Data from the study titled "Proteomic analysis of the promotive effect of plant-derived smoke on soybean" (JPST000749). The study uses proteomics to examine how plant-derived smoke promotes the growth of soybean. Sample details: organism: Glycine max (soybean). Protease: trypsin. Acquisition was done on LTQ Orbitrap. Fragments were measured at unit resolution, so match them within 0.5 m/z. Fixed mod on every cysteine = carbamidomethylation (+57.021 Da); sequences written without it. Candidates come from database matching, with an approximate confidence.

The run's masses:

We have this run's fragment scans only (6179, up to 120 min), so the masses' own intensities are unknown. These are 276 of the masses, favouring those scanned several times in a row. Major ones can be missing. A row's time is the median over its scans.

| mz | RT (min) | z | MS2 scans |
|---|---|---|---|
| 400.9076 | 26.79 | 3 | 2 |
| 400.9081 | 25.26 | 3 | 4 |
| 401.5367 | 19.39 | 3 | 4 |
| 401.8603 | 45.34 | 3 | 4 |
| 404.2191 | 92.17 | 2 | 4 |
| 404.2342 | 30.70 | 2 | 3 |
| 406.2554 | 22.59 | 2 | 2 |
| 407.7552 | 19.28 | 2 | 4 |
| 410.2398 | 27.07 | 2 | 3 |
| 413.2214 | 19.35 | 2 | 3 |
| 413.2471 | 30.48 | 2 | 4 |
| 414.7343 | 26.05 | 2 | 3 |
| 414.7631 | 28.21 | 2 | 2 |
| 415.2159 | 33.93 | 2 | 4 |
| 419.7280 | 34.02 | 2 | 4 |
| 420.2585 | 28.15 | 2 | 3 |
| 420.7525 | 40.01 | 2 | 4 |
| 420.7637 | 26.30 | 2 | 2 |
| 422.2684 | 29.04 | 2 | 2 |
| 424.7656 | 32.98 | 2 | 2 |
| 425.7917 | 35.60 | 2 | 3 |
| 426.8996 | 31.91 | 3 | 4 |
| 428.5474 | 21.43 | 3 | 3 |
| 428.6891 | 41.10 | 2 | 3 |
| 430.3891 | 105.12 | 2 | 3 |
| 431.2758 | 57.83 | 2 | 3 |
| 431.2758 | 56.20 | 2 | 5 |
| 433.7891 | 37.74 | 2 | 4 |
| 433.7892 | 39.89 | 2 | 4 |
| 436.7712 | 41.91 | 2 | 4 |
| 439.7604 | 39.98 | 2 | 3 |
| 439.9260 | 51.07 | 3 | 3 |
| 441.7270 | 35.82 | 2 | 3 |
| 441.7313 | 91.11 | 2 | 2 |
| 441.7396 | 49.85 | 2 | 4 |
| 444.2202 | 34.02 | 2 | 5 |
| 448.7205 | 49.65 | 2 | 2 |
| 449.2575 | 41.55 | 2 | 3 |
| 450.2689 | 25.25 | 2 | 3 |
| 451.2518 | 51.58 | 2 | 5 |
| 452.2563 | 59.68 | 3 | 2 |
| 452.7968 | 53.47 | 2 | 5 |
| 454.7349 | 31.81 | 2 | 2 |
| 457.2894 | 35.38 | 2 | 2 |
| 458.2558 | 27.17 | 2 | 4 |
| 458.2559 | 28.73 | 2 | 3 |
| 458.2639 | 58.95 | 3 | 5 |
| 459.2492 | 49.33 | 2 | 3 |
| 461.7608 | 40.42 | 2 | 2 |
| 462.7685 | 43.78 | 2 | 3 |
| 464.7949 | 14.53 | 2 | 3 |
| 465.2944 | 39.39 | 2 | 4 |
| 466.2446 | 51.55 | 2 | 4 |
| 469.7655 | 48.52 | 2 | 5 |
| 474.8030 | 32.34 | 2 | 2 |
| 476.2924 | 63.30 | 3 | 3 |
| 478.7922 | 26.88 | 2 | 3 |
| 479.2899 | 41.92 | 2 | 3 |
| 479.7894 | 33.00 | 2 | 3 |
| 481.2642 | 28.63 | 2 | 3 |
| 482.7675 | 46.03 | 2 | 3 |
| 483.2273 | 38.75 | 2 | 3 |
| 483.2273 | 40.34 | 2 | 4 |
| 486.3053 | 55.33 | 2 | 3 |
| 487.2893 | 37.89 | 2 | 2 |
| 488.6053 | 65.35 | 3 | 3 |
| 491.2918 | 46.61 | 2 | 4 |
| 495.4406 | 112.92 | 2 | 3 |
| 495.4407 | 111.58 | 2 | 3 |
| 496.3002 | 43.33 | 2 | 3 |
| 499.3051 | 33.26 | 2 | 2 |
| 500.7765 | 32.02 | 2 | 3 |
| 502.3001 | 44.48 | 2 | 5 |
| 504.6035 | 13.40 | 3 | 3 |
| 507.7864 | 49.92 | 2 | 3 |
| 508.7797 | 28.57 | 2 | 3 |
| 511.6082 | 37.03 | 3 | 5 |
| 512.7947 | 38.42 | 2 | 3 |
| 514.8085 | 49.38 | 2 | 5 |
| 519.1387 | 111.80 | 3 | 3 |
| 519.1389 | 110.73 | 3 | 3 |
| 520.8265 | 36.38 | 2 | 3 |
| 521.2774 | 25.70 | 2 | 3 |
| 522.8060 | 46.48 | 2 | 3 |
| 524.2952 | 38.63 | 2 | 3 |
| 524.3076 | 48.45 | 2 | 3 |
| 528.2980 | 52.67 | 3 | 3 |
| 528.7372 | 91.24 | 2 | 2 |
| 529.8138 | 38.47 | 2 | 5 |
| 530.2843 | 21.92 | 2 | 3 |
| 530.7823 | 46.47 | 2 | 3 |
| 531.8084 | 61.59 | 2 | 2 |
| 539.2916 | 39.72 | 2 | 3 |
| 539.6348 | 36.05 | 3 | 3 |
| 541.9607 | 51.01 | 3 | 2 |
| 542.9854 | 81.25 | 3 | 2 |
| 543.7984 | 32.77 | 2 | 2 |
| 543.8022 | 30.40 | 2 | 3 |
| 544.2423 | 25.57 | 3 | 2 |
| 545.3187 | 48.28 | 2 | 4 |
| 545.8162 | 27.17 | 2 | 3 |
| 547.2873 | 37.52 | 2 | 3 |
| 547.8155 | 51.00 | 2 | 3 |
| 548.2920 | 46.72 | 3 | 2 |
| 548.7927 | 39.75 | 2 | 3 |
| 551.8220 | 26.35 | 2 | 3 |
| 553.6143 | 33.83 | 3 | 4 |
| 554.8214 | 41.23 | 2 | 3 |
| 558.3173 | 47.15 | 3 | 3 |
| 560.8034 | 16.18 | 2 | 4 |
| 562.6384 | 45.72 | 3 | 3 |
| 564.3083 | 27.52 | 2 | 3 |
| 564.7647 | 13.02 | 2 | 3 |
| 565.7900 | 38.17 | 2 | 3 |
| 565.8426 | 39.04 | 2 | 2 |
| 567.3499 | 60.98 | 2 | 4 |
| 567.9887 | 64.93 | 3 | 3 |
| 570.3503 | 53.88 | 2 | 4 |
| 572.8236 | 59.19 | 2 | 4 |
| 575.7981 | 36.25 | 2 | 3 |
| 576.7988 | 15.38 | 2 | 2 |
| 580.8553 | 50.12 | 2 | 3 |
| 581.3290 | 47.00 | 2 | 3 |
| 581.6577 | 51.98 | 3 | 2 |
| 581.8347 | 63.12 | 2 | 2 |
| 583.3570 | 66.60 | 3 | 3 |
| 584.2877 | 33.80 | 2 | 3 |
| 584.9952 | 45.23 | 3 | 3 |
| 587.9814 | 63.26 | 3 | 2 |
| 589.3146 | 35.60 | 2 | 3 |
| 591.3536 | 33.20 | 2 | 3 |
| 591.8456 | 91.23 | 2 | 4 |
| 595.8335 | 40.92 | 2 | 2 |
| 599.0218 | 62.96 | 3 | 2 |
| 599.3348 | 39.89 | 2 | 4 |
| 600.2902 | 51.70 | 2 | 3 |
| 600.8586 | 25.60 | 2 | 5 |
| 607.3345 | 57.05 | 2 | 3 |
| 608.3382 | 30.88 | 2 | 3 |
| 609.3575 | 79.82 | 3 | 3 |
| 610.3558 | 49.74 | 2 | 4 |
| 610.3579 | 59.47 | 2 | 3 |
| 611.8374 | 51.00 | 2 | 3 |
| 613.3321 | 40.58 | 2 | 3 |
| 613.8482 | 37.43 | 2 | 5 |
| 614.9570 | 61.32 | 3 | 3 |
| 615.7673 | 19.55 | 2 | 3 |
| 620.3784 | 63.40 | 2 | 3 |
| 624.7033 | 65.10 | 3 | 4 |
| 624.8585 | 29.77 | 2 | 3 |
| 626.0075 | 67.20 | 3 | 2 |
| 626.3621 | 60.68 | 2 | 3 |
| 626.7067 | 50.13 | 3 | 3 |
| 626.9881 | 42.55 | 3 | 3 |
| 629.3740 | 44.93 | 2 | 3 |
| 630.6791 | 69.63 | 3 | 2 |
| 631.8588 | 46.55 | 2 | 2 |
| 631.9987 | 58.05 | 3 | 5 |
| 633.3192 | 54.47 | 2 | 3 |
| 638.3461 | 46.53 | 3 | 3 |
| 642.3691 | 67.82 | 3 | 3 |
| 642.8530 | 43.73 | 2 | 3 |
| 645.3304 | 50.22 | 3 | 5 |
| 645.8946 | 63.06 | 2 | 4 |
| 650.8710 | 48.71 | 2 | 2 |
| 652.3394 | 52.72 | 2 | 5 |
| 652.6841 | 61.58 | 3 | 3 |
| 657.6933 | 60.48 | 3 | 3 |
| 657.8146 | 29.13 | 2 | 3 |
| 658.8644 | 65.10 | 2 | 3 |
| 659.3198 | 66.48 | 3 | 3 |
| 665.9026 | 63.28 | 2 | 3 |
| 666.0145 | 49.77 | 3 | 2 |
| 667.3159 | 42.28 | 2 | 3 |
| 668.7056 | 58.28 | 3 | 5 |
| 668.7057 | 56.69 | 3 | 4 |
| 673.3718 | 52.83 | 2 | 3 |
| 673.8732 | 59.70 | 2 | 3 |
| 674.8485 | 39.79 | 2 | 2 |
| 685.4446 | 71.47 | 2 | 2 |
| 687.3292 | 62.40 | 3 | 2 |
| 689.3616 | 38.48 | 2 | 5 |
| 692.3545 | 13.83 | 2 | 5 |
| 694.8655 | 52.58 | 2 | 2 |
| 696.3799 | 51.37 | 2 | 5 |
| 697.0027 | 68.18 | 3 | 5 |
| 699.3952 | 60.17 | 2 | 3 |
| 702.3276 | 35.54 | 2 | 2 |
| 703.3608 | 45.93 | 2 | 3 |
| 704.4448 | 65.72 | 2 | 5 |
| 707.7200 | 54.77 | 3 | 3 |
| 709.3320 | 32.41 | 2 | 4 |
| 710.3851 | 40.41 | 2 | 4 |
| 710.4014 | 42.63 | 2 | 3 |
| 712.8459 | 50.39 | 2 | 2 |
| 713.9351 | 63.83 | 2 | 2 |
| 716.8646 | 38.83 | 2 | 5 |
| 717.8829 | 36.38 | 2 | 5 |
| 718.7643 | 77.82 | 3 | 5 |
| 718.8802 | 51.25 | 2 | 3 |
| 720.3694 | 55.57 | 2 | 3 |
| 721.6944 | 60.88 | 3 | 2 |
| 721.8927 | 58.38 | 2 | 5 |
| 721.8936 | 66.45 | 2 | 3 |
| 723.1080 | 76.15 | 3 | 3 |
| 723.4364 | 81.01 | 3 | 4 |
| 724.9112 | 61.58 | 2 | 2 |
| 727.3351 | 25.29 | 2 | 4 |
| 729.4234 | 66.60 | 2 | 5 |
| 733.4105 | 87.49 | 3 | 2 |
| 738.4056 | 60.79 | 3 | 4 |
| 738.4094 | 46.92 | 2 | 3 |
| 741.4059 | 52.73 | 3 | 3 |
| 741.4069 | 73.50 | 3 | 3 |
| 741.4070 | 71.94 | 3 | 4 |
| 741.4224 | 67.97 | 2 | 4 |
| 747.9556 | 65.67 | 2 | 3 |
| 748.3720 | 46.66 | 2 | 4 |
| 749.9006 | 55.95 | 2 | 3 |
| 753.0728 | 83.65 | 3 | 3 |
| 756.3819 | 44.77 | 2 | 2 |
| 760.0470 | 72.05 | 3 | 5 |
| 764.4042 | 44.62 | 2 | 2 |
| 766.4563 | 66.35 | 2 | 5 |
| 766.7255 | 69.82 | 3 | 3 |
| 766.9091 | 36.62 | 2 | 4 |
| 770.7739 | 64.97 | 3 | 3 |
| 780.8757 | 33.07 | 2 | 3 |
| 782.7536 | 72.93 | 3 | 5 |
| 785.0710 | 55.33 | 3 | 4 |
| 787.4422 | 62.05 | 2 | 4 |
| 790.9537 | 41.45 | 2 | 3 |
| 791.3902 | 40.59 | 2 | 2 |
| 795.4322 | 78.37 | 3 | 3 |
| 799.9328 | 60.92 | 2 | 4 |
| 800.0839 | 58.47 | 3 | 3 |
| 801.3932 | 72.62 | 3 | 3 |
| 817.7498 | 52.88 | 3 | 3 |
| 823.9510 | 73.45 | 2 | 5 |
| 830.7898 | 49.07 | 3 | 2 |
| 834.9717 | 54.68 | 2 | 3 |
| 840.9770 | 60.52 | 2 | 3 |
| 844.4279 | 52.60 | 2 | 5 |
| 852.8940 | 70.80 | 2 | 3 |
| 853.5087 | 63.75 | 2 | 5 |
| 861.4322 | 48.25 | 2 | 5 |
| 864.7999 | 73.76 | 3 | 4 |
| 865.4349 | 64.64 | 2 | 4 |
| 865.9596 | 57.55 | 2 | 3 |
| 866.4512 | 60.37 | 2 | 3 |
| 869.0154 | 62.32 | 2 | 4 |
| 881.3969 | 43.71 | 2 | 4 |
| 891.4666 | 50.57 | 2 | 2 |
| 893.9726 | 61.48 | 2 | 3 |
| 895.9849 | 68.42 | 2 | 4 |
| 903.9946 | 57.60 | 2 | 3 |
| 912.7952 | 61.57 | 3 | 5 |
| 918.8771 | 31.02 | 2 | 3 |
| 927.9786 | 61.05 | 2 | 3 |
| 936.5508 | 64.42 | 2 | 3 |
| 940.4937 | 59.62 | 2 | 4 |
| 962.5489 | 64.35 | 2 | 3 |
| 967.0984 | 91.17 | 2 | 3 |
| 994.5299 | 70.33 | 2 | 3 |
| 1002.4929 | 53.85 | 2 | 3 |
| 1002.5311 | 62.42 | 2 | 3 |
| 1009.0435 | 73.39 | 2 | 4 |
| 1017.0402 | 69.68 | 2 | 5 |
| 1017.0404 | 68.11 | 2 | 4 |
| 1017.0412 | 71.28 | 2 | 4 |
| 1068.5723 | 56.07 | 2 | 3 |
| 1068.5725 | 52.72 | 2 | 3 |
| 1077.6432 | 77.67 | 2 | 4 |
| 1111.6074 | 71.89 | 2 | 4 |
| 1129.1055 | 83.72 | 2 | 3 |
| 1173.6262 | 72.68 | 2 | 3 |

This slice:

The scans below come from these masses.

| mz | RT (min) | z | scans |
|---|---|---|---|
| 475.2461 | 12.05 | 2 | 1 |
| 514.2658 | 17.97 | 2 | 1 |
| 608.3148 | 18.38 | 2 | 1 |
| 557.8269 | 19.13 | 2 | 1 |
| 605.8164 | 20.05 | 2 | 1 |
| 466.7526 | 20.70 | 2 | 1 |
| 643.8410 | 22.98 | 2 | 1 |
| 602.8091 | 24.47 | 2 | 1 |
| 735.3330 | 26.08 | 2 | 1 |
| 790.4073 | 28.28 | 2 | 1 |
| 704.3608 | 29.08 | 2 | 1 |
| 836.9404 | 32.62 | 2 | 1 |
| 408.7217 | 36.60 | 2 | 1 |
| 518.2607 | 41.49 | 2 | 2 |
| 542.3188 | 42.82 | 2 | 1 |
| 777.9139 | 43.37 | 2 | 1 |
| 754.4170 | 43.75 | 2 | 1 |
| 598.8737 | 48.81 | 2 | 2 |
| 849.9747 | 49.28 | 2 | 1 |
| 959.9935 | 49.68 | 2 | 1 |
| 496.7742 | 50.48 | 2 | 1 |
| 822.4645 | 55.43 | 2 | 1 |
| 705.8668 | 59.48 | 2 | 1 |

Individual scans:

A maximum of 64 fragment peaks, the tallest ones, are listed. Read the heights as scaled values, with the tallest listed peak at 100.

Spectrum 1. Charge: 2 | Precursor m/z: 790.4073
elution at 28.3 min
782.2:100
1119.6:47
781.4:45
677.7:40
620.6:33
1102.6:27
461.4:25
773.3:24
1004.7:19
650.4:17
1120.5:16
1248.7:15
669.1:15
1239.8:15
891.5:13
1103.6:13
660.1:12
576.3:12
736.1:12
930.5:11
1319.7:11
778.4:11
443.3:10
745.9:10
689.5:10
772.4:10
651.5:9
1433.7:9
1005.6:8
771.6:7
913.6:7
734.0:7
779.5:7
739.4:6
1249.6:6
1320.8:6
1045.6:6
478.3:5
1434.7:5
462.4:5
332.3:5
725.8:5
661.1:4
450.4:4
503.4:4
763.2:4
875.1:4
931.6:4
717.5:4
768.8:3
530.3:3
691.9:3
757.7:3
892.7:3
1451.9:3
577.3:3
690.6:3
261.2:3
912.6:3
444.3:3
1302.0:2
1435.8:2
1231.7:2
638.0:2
Putative peptide: LLNHGDQILDEANK (99%)
Matched peaks:
m/z 261.2: y2
m/z 332.3: y3
m/z 576.3: y5
m/z 689.5: y6
m/z 930.5: y8
m/z 1045.6: y9
m/z 1102.6: y10
m/z 1239.8: y11
m/z 620.6: y11^2
m/z 677.7: y12^2
m/z 734.0: y13^2
m/z 478.3: b4
m/z 650.4: b6
m/z 778.4: b7
m/z 891.5: b8
m/z 1004.7: b9
m/z 1119.6: b10
m/z 1248.7: b11
m/z 1319.7: b12
m/z 1433.7: b13
m/z 443.3: y4-18
m/z 912.6: y8-18
m/z 913.6: y8-17
m/z 1231.7: b11-17
m/z 450.4: a4
m/z 461.4: y4 or b4-17
m/z 781.4: prec-18^2
m/z 577.3: y5 isotope
m/z 651.5: b6 isotope
m/z 690.6: y6 isotope
m/z 779.5: b7 isotope
m/z 892.7: b8 isotope
m/z 931.6: y8 isotope
m/z 1005.6: b9 isotope
m/z 1103.6: y10 isotope
m/z 1120.5: b10 isotope
m/z 1249.6: b11 isotope
m/z 1320.8: b12 isotope
m/z 1434.7: b13 isotope

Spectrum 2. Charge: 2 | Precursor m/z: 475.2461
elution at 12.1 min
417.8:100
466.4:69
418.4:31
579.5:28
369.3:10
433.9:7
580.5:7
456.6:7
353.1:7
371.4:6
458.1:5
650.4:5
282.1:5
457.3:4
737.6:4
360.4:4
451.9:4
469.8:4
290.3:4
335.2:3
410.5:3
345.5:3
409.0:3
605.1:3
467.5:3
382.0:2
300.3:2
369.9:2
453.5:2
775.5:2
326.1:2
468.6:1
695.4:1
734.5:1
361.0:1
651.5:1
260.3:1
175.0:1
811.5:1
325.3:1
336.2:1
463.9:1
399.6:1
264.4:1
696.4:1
Putative peptide: DPSAPHGLR (99%)
Matched peaks:
m/z 345.5: y3
m/z 579.5: y5
m/z 290.3: y5^2
m/z 650.4: y6
m/z 737.6: y7
m/z 369.3: y7^2
m/z 417.8: y8^2
m/z 300.3: b3
m/z 371.4: b4
m/z 466.4: prec-18^2
m/z 580.5: y5 isotope
m/z 651.5: y6 isotope

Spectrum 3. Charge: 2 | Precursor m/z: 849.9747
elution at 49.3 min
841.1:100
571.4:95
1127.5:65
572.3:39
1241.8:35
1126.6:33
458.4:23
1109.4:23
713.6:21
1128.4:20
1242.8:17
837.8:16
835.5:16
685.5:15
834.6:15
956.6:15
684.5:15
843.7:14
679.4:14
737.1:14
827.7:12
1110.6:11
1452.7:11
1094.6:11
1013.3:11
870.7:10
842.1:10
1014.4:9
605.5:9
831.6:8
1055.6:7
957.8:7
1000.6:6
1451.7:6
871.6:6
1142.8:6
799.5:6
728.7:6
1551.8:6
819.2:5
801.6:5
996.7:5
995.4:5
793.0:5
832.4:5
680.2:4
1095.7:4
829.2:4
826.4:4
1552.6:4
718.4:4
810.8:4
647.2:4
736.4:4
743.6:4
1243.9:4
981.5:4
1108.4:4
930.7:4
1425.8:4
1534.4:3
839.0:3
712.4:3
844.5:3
Putative peptide: LLDQSSVTHLFPITK (80%); or LLDNTSVTHLFPITK (10%)
Different peptides fit this precursor.
Matched peaks (first sequence):
m/z 458.4: y4
m/z 605.5: y5
m/z 718.4: y6
m/z 956.6: y8
m/z 1055.6: y9
m/z 1142.8: y10
m/z 679.4: y12^2
m/z 737.1: y13^2
m/z 743.6: b7
m/z 981.5: b9
m/z 1094.6: b10
m/z 1241.8: b11
m/z 1451.7: b13
m/z 826.4: b8-18
m/z 841.1: prec-18^2
m/z 957.8: y8 isotope
m/z 1095.7: b10 isotope
m/z 1242.8: b11 isotope

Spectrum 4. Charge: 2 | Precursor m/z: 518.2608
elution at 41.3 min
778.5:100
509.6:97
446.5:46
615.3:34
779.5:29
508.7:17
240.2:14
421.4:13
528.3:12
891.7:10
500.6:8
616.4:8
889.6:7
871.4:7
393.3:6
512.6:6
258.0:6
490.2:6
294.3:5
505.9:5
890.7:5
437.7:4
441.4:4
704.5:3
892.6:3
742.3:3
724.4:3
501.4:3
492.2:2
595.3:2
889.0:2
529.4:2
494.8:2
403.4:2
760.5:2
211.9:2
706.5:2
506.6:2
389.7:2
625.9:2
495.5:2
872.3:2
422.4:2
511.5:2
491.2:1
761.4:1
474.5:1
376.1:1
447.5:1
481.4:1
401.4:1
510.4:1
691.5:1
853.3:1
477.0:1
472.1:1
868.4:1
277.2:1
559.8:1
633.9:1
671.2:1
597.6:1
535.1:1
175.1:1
Putative peptide: GSIYSSFFK (99%)
Matched peaks:
m/z 294.3: y2
m/z 441.4: y3
m/z 528.3: y4
m/z 615.3: y5
m/z 778.5: y6
m/z 891.7: y7
m/z 446.5: y7^2
m/z 421.4: b4
m/z 595.3: b6
m/z 742.3: b7
m/z 889.6: b8
m/z 240.2: b3-18
m/z 724.4: b7-18
m/z 871.4: b8-18
m/z 393.3: a4
m/z 509.6: prec-18^2
m/z 422.4: b4 isotope
m/z 529.4: y4 isotope
m/z 616.4: y5 isotope
m/z 779.5: y6 isotope
m/z 872.3: b8-18 isotope
m/z 890.7: b8 isotope
m/z 892.6: y7 isotope

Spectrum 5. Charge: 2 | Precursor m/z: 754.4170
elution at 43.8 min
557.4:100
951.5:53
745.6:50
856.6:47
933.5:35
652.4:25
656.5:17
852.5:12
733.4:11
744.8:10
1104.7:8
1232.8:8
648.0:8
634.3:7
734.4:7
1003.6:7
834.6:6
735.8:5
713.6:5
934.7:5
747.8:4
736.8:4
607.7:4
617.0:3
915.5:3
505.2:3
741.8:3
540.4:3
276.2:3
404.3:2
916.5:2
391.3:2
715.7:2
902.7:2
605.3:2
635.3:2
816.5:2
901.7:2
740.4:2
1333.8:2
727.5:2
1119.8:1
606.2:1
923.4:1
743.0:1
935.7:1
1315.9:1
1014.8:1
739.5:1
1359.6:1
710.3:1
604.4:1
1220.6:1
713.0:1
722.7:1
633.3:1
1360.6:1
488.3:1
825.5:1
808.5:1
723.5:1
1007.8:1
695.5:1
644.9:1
Putative peptide: FQQTFVTVPATLR (99%)
Matched peaks:
m/z 557.4: y5
m/z 656.5: y6
m/z 856.6: y8
m/z 1003.6: y9
m/z 1104.7: y10
m/z 1232.8: y11
m/z 617.0: y11^2
m/z 276.2: b2
m/z 404.3: b3
m/z 505.2: b4
m/z 652.4: b5
m/z 852.5: b7
m/z 951.5: b8
m/z 1333.8: b12
m/z 540.4: y5-17
m/z 634.3: b5-18
m/z 733.4: b6-18
m/z 834.6: b7-18
m/z 933.5: b8-18
m/z 745.6: prec-18^2
m/z 934.7: b8-18 isotope

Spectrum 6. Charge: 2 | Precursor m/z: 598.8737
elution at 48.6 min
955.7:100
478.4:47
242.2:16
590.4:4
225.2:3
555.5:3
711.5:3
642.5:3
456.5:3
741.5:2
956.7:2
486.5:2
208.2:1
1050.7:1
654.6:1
Putative peptide: LQPFGVVPVIK (99%)
Matched peaks:
m/z 456.5: y4
m/z 555.5: y5
m/z 654.6: y6
m/z 711.5: y7
m/z 955.7: y9
m/z 478.4: y9^2
m/z 242.2: b2
m/z 642.5: b6
m/z 741.5: b7
m/z 1050.7: b10
m/z 225.2: b2-17
m/z 956.7: y9 isotope

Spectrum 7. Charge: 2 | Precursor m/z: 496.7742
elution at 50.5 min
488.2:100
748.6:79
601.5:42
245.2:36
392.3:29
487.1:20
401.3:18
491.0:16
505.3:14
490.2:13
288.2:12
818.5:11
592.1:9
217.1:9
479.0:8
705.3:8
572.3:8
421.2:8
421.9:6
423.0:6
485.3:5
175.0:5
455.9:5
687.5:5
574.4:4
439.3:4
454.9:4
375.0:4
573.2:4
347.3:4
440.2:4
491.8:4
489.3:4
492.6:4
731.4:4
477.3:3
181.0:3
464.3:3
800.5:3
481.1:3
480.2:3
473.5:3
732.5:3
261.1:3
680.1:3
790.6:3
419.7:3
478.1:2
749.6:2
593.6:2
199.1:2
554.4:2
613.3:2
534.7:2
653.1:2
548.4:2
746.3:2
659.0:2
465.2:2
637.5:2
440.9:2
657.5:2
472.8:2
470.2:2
Putative peptide: DEFLSLLR (99%)
Matched peaks:
m/z 288.2: y2
m/z 401.3: y3
m/z 601.5: y5
m/z 748.6: y6
m/z 245.2: b2
m/z 392.3: b3
m/z 505.3: b4
m/z 818.5: b7
m/z 574.4: b5-18
m/z 687.5: b6-18
m/z 800.5: b7-18
m/z 217.1: a2
m/z 749.6: y6 isotope

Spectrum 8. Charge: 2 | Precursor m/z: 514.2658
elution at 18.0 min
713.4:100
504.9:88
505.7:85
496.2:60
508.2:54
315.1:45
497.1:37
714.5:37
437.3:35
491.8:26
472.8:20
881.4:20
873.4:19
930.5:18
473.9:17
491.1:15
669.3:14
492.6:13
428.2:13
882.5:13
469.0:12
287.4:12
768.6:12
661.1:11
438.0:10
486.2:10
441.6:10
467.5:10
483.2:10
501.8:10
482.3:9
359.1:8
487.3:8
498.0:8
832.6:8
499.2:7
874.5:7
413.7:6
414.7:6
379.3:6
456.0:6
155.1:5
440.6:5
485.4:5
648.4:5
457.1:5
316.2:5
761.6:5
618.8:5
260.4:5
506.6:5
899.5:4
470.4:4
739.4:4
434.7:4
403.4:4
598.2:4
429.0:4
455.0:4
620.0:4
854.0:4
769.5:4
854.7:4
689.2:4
Putative peptide: PGCPQEVLK (99%)
Matched peaks:
m/z 713.4: y6
m/z 873.4: y7
m/z 437.3: y7^2
m/z 930.5: y8
m/z 155.1: b2
m/z 315.1: b3
m/z 669.3: b6
m/z 881.4: b8
m/z 470.4: y4-18
m/z 428.2: y7-18^2
m/z 504.9: prec-18^2
m/z 714.5: y6 isotope
m/z 874.5: y7 isotope
m/z 882.5: b8 isotope

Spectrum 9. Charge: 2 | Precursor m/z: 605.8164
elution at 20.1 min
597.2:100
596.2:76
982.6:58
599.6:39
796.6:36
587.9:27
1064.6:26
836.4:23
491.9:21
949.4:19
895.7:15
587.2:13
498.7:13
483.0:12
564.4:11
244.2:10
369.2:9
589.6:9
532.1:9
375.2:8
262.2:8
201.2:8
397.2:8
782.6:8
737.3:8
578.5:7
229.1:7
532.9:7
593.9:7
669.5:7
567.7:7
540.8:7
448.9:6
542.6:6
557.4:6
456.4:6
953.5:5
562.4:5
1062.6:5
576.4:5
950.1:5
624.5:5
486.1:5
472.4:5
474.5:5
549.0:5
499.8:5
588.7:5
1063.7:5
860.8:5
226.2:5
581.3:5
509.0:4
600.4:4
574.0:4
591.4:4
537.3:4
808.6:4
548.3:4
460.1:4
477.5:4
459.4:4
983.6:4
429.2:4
Putative peptide: PMSVGQHVIDK (99%)
Matched peaks:
m/z 262.2: y2
m/z 375.2: y3
m/z 474.5: y4
m/z 796.6: y7
m/z 895.7: y8
m/z 982.6: y9
m/z 491.9: y9^2
m/z 557.4: y10^2
m/z 229.1: b2
m/z 472.4: b5
m/z 737.3: b7
m/z 369.2: b7^2
m/z 836.4: b8
m/z 949.4: b9
m/z 1064.6: b10
m/z 244.2: y2-18
m/z 456.4: y4-18
m/z 483.0: y9-18^2
m/z 397.2: b4-18
m/z 201.2: a2
m/z 597.2: prec-18^2
m/z 983.6: y9 isotope

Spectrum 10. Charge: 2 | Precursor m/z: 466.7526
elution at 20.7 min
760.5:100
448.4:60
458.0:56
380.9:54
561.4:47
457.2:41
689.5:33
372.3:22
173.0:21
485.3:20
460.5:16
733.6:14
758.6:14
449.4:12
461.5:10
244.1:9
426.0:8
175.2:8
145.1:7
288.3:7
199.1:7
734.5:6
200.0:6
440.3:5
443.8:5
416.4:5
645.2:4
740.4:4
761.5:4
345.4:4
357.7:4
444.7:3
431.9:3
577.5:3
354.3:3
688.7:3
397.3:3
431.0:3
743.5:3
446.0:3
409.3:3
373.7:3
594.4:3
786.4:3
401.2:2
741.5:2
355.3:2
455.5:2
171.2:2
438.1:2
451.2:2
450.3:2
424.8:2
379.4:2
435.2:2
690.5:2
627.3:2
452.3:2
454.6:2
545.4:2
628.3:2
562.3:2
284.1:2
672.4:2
Putative peptide: TAAQICLR (99%)
Matched peaks:
m/z 175.2: y1
m/z 288.3: y2
m/z 448.4: y3
m/z 561.4: y4
m/z 689.5: y5
m/z 760.5: y6
m/z 380.9: y6^2
m/z 173.0: b2
m/z 244.1: b3
m/z 372.3: b4
m/z 485.3: b5
m/z 758.6: b7
m/z 743.5: y6-17
m/z 354.3: b4-18
m/z 627.3: b6-18
m/z 740.4: b7-18
m/z 145.1: a2
m/z 458.0: prec-18^2
m/z 449.4: y3 isotope
m/z 562.3: y4 isotope
m/z 690.5: y5 isotope
m/z 761.5: y6 isotope

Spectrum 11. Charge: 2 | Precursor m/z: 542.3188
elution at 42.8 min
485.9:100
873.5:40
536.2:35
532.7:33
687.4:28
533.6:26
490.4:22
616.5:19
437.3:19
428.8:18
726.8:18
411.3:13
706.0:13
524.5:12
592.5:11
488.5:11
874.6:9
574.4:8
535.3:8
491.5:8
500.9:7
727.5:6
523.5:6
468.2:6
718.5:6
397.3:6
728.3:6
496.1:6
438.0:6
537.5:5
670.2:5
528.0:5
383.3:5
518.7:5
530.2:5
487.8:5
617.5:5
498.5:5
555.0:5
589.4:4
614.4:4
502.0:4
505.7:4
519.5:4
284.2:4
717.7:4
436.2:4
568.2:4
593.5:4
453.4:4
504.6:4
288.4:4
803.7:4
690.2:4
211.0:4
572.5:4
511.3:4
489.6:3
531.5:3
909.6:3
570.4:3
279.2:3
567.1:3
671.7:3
Putative peptide: LPWAQSIIR (99%)
Matched peaks:
m/z 288.4: y2
m/z 488.5: y4
m/z 616.5: y5
m/z 687.4: y6
m/z 873.5: y7
m/z 437.3: y7^2
m/z 485.9: y8^2
m/z 397.3: b3
m/z 468.2: b4
m/z 909.6: b8
m/z 383.3: y3-18
m/z 489.6: y4 isotope
m/z 617.5: y5 isotope
m/z 874.6: y7 isotope

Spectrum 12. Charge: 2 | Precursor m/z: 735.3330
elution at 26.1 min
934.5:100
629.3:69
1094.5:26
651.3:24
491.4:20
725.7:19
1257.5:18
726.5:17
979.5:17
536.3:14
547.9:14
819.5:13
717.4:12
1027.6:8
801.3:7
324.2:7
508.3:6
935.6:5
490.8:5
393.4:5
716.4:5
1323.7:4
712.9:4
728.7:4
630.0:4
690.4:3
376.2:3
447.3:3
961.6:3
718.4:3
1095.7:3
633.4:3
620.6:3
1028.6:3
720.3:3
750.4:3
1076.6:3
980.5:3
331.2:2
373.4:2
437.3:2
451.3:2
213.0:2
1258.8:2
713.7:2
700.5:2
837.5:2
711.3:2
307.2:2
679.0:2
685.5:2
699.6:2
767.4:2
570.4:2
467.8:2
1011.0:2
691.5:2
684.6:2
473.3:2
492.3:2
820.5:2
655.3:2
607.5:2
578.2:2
Putative peptide: LVYCPSVCPSCK (99%)
Matched peaks:
m/z 307.2: y2
m/z 491.4: y4
m/z 651.3: y5
m/z 750.4: y6
m/z 837.5: y7
m/z 934.5: y8
m/z 1094.5: y9
m/z 547.9: y9^2
m/z 1257.5: y10
m/z 629.3: y10^2
m/z 679.0: y11^2
m/z 536.3: b4
m/z 633.4: b5
m/z 720.3: b6
m/z 819.5: b7
m/z 979.5: b8
m/z 1323.7: b11
m/z 961.6: b8-18
m/z 508.3: a4
m/z 492.3: y4 isotope
m/z 820.5: b7 isotope
m/z 935.6: y8 isotope
m/z 980.5: b8 isotope
m/z 1095.7: y9 isotope

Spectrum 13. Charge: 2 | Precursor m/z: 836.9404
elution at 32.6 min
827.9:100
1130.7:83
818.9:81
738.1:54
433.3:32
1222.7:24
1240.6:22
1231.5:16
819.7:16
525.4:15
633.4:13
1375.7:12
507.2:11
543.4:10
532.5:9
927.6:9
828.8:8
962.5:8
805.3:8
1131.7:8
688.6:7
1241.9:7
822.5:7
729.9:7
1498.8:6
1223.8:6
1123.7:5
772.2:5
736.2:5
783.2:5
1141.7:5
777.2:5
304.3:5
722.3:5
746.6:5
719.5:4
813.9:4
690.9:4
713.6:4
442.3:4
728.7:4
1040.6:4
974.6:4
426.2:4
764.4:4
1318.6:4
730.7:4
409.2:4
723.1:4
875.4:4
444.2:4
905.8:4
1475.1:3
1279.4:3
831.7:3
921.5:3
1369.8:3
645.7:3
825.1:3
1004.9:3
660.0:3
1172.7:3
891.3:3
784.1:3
Putative peptide: VVVGSTPASELTVEER (99%)
Matched peaks:
m/z 304.3: y2
m/z 433.3: y3
m/z 532.5: y4
m/z 633.4: y5
m/z 746.6: y6
m/z 875.4: y7
m/z 962.5: y8
m/z 1130.7: y10
m/z 1231.5: y11
m/z 1318.6: y12
m/z 660.0: y12^2
m/z 1375.7: y13
m/z 688.6: y13^2
m/z 738.1: y14^2
m/z 442.3: b5
m/z 543.4: b6
m/z 927.6: b10
m/z 1040.6: b11
m/z 1141.7: b12
m/z 1240.6: b13
m/z 1369.8: b14
m/z 1498.8: b15
m/z 525.4: b6-18
m/z 1123.7: b12-18
m/z 1222.7: b13-18
m/z 827.9: prec-18^2
m/z 1131.7: y10 isotope
m/z 1223.8: b13-18 isotope

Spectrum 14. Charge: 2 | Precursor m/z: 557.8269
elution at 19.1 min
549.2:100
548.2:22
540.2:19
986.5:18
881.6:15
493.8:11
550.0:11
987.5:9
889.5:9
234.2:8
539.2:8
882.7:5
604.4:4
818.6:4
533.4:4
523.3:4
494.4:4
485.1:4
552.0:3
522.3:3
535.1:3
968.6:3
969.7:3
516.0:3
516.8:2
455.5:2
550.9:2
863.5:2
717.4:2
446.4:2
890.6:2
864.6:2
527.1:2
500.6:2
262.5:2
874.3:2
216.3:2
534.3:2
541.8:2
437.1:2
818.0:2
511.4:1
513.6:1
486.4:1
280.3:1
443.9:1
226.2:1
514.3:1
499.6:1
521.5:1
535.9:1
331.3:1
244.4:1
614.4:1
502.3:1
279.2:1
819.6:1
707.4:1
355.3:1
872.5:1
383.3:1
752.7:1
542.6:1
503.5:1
Putative peptide: KPATLAGLESK (99%)
Matched peaks:
m/z 234.2: y2
m/z 533.4: y5
m/z 604.4: y6
m/z 717.4: y7
m/z 818.6: y8
m/z 889.5: y9
m/z 986.5: y10
m/z 493.8: y10^2
m/z 881.6: b9
m/z 494.4: b5-17
m/z 863.5: b9-18
m/z 549.2: prec-18^2
m/z 534.3: y5 isotope
m/z 819.6: y8 isotope
m/z 882.7: b9 isotope
m/z 890.6: y9 isotope
m/z 987.5: y10 isotope

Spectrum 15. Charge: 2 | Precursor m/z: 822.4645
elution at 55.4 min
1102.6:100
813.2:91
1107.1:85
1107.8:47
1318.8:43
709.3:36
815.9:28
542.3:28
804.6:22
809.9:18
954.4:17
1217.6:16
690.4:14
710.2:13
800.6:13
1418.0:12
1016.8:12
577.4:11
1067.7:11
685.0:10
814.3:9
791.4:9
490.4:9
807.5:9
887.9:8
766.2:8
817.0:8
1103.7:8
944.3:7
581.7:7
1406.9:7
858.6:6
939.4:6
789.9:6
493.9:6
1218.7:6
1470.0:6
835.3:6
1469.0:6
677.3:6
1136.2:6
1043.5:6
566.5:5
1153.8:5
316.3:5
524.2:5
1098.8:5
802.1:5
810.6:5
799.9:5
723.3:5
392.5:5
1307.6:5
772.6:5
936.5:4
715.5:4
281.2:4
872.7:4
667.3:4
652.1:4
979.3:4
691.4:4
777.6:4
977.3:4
Putative peptide: IIVTDPDTVLSTLTR (99%)
Matched peaks:
m/z 490.4: y4
m/z 577.4: y5
m/z 690.4: y6
m/z 1102.6: y10
m/z 1217.6: y11
m/z 1318.8: y12
m/z 709.3: y13^2
m/z 766.2: y14^2
m/z 542.3: b5
m/z 1067.7: b10
m/z 1470.0: b14
m/z 524.2: b5-18
m/z 936.5: b9-18
m/z 813.2: prec-18^2
m/z 691.4: y6 isotope
m/z 1103.7: y10 isotope
m/z 1218.7: y11 isotope

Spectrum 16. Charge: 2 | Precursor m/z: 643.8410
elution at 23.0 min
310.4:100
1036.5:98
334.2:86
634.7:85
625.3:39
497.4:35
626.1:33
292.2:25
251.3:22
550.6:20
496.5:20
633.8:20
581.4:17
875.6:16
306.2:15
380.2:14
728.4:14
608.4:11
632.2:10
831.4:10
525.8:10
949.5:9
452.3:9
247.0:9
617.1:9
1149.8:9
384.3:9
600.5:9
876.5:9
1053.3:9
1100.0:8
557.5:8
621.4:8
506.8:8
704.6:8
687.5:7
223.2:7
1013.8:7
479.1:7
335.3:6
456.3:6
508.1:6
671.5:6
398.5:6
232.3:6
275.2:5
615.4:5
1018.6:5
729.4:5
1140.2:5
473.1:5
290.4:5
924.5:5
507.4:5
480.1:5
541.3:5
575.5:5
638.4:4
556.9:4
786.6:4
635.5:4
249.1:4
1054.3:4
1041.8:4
Putative peptide: HISYGEGSPLVK (99%)
Matched peaks:
m/z 456.3: y4
m/z 600.5: y6
m/z 786.6: y8
m/z 949.5: y9
m/z 1036.5: y10
m/z 1149.8: y11
m/z 575.5: y11^2
m/z 251.3: b2
m/z 687.5: b6
m/z 831.4: b8
m/z 1018.6: y10-18
m/z 223.2: a2
m/z 310.4: a3
m/z 634.7: prec-18^2

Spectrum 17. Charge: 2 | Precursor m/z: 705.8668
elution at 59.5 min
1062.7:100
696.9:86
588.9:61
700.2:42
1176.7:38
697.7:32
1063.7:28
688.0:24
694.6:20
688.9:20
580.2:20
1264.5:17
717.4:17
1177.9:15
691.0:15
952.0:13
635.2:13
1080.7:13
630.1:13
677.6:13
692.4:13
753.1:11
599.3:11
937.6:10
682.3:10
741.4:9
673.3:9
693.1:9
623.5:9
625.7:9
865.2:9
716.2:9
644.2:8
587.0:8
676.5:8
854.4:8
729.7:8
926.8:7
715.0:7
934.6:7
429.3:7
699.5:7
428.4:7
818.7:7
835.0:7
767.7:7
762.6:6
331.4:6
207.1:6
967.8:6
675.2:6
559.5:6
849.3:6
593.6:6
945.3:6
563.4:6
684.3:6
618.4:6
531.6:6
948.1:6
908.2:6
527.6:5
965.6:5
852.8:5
Putative peptide: SFNPFTSALDALK (99%)
Matched peaks:
m/z 559.5: y5
m/z 717.4: y7
m/z 818.7: y8
m/z 1062.7: y10
m/z 1176.7: y11
m/z 588.9: y11^2
m/z 694.6: b6
m/z 1080.7: b10
m/z 1264.5: b12
m/z 699.5: y7-18
m/z 676.5: b6-18
m/z 207.1: a2
m/z 937.6: a9
m/z 696.9: prec-18^2
m/z 1063.7: y10 isotope
m/z 1177.9: y11 isotope

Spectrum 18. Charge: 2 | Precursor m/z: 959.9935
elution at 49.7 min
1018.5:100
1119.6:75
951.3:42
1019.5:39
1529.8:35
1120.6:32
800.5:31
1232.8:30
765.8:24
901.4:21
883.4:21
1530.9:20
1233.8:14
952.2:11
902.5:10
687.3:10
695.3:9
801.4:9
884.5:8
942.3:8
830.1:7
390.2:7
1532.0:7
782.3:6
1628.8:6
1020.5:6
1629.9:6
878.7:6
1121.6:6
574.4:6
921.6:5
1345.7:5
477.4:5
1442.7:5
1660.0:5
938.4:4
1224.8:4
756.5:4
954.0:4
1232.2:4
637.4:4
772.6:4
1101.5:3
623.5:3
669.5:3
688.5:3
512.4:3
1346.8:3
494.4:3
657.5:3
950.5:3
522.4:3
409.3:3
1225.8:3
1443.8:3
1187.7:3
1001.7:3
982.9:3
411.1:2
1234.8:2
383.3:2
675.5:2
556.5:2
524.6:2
Putative peptide: YPEPSLITPPEFASVGSK (99%)
Matched peaks:
m/z 477.4: y5
m/z 695.3: y7
m/z 1018.5: y10
m/z 1119.6: y11
m/z 1232.8: y12
m/z 1345.7: y13
m/z 1529.8: y15
m/z 765.8: y15^2
m/z 830.1: y16^2
m/z 574.4: b5
m/z 687.3: b6
m/z 800.5: b7
m/z 901.4: b8
m/z 1442.7: b13
m/z 1628.8: b15
m/z 1101.5: y11-18
m/z 782.3: b7-18
m/z 883.4: b8-18
m/z 951.3: prec-18^2
m/z 688.5: b6 isotope
m/z 801.4: b7 isotope
m/z 884.5: b8-18 isotope
m/z 902.5: b8 isotope
m/z 1019.5: y10 isotope
m/z 1120.6: y11 isotope
m/z 1233.8: y12 isotope
m/z 1346.8: y13 isotope
m/z 1443.8: b13 isotope
m/z 1530.9: y15 isotope
m/z 1629.9: b15 isotope

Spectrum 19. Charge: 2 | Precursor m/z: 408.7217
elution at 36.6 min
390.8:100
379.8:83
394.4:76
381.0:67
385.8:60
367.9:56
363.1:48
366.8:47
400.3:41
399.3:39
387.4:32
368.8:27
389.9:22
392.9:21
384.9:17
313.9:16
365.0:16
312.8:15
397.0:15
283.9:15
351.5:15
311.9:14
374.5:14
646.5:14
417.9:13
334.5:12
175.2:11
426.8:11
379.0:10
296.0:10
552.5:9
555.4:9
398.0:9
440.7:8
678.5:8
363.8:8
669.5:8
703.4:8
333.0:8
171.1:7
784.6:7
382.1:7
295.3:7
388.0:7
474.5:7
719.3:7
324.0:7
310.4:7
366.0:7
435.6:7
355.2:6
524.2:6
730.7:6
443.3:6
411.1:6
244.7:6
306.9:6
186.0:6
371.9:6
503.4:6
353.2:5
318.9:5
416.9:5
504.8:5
Putative peptide: unknown

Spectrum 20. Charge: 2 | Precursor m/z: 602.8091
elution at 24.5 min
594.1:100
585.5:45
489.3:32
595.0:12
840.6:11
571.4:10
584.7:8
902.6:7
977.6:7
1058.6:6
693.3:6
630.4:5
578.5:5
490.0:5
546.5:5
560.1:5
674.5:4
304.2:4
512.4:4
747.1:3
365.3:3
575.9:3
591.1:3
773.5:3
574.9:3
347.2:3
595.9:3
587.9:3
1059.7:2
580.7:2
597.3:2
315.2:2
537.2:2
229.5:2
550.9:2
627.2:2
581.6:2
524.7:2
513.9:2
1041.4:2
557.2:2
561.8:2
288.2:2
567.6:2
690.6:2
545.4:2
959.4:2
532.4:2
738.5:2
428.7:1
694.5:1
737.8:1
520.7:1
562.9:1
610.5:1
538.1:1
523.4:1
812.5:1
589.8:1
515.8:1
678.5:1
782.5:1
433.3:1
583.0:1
Putative peptide: LNHFDGQFVK (99%)
Matched peaks:
m/z 578.5: y5
m/z 693.3: y6
m/z 840.6: y7
m/z 977.6: y8
m/z 489.3: y8^2
m/z 546.5: y9^2
m/z 365.3: b3
m/z 512.4: b4
m/z 1058.6: b9
m/z 594.1: prec-18^2
m/z 694.5: y6 isotope
m/z 1059.7: b9 isotope

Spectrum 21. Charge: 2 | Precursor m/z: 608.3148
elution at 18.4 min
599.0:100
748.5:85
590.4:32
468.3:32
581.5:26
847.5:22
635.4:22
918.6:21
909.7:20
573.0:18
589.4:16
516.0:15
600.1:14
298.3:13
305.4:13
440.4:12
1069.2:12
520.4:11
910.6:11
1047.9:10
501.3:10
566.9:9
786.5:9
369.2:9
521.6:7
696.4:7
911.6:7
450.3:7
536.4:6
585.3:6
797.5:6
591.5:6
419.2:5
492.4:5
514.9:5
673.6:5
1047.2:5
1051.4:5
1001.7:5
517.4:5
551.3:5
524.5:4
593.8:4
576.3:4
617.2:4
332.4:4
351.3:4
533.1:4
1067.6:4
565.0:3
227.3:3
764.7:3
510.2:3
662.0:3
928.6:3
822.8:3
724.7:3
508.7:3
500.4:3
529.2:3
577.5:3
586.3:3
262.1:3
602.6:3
Putative peptide: APEAVLDTSGQK (99%)
Matched peaks:
m/z 332.4: y3
m/z 419.2: y4
m/z 520.4: y5
m/z 635.4: y6
m/z 748.5: y7
m/z 847.5: y8
m/z 918.6: y9
m/z 524.5: y10^2
m/z 573.0: y11^2
m/z 298.3: b3
m/z 369.2: b4
m/z 468.3: b5
m/z 581.5: b6
m/z 696.4: b7
m/z 797.5: b8
m/z 351.3: b4-18
m/z 450.3: b5-18
m/z 440.4: a5
m/z 599.0: prec-18^2

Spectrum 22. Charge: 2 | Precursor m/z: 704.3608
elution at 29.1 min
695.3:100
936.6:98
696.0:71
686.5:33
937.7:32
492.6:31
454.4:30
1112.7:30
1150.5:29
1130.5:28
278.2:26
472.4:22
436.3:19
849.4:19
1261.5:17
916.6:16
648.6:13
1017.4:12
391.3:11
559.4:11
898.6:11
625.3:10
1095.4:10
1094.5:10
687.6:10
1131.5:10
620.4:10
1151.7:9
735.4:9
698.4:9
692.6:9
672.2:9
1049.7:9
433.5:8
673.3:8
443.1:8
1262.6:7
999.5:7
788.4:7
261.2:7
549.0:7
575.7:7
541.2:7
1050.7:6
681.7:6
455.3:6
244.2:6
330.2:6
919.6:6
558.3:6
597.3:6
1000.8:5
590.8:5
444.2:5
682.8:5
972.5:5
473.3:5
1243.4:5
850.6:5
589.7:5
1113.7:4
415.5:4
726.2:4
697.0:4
Putative peptide: GTVTISNDGATIMK (99%)
Matched peaks:
m/z 278.2: y2
m/z 391.3: y3
m/z 492.6: y4
m/z 620.4: y6
m/z 735.4: y7
m/z 849.4: y8
m/z 936.6: y9
m/z 1049.7: y10
m/z 1150.5: y11
m/z 625.3: y12^2
m/z 472.4: b5
m/z 559.4: b6
m/z 788.4: b8
m/z 916.6: b10
m/z 1017.4: b11
m/z 1130.5: b12
m/z 1261.5: b13
m/z 261.2: y2-17
m/z 919.6: y9-17
m/z 454.4: b5-18
m/z 541.2: b6-18
m/z 999.5: b11-18
m/z 1112.7: b12-18
m/z 695.3: prec-18^2
m/z 455.3: b5-18 isotope
m/z 473.3: b5 isotope
m/z 937.7: y9 isotope
m/z 1050.7: y10 isotope
m/z 1131.5: b12 isotope
m/z 1151.7: y11 isotope
m/z 1262.6: b13 isotope

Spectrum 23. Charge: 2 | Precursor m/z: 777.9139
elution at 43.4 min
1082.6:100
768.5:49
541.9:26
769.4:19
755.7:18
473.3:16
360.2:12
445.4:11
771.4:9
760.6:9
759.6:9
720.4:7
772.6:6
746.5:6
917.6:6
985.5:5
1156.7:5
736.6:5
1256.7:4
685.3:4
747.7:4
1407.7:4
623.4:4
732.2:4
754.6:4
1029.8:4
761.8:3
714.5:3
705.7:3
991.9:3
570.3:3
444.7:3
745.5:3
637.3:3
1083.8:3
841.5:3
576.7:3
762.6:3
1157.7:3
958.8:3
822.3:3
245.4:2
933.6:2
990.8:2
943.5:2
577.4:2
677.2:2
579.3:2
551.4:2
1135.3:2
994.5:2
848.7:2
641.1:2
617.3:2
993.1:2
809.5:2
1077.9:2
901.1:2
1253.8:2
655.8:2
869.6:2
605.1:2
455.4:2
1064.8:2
Putative peptide: MLDIPPAAESLNGVK (99%)
Matched peaks:
m/z 617.3: y6
m/z 746.5: y7
m/z 1082.6: y11
m/z 541.9: y11^2
m/z 360.2: b3
m/z 473.3: b4
m/z 570.3: b5
m/z 809.5: b8
m/z 720.4: b7-18
m/z 768.5: prec-18^2
m/z 1083.8: y11 isotope

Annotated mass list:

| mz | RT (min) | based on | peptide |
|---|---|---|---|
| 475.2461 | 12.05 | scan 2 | DPSAPHGLR |
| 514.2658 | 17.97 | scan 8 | PGCPQEVLK |
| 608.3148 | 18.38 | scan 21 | APEAVLDTSGQK |
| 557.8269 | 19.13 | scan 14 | KPATLAGLESK |
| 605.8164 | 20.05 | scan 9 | PMSVGQHVIDK |
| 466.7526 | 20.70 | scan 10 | TAAQICLR |
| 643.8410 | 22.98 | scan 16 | HISYGEGSPLVK |
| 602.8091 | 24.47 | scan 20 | LNHFDGQFVK |
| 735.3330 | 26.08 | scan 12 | LVYCPSVCPSCK |
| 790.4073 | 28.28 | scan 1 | LLNHGDQILDEANK |
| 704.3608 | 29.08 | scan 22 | GTVTISNDGATIMK |
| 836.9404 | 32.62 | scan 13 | VVVGSTPASELTVEER |
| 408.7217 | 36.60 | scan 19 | no label |
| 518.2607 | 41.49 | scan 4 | GSIYSSFFK |
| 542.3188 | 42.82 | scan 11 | LPWAQSIIR |
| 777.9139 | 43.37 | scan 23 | MLDIPPAAESLNGVK |
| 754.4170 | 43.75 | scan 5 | FQQTFVTVPATLR |
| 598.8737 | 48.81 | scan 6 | LQPFGVVPVIK |
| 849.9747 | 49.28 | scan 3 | LLDQSSVTHLFPITK (uncertain) |
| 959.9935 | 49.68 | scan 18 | YPEPSLITPPEFASVGSK |
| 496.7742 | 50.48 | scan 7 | DEFLSLLR |
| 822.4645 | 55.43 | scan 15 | IIVTDPDTVLSTLTR |
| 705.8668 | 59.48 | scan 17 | SFNPFTSALDALK |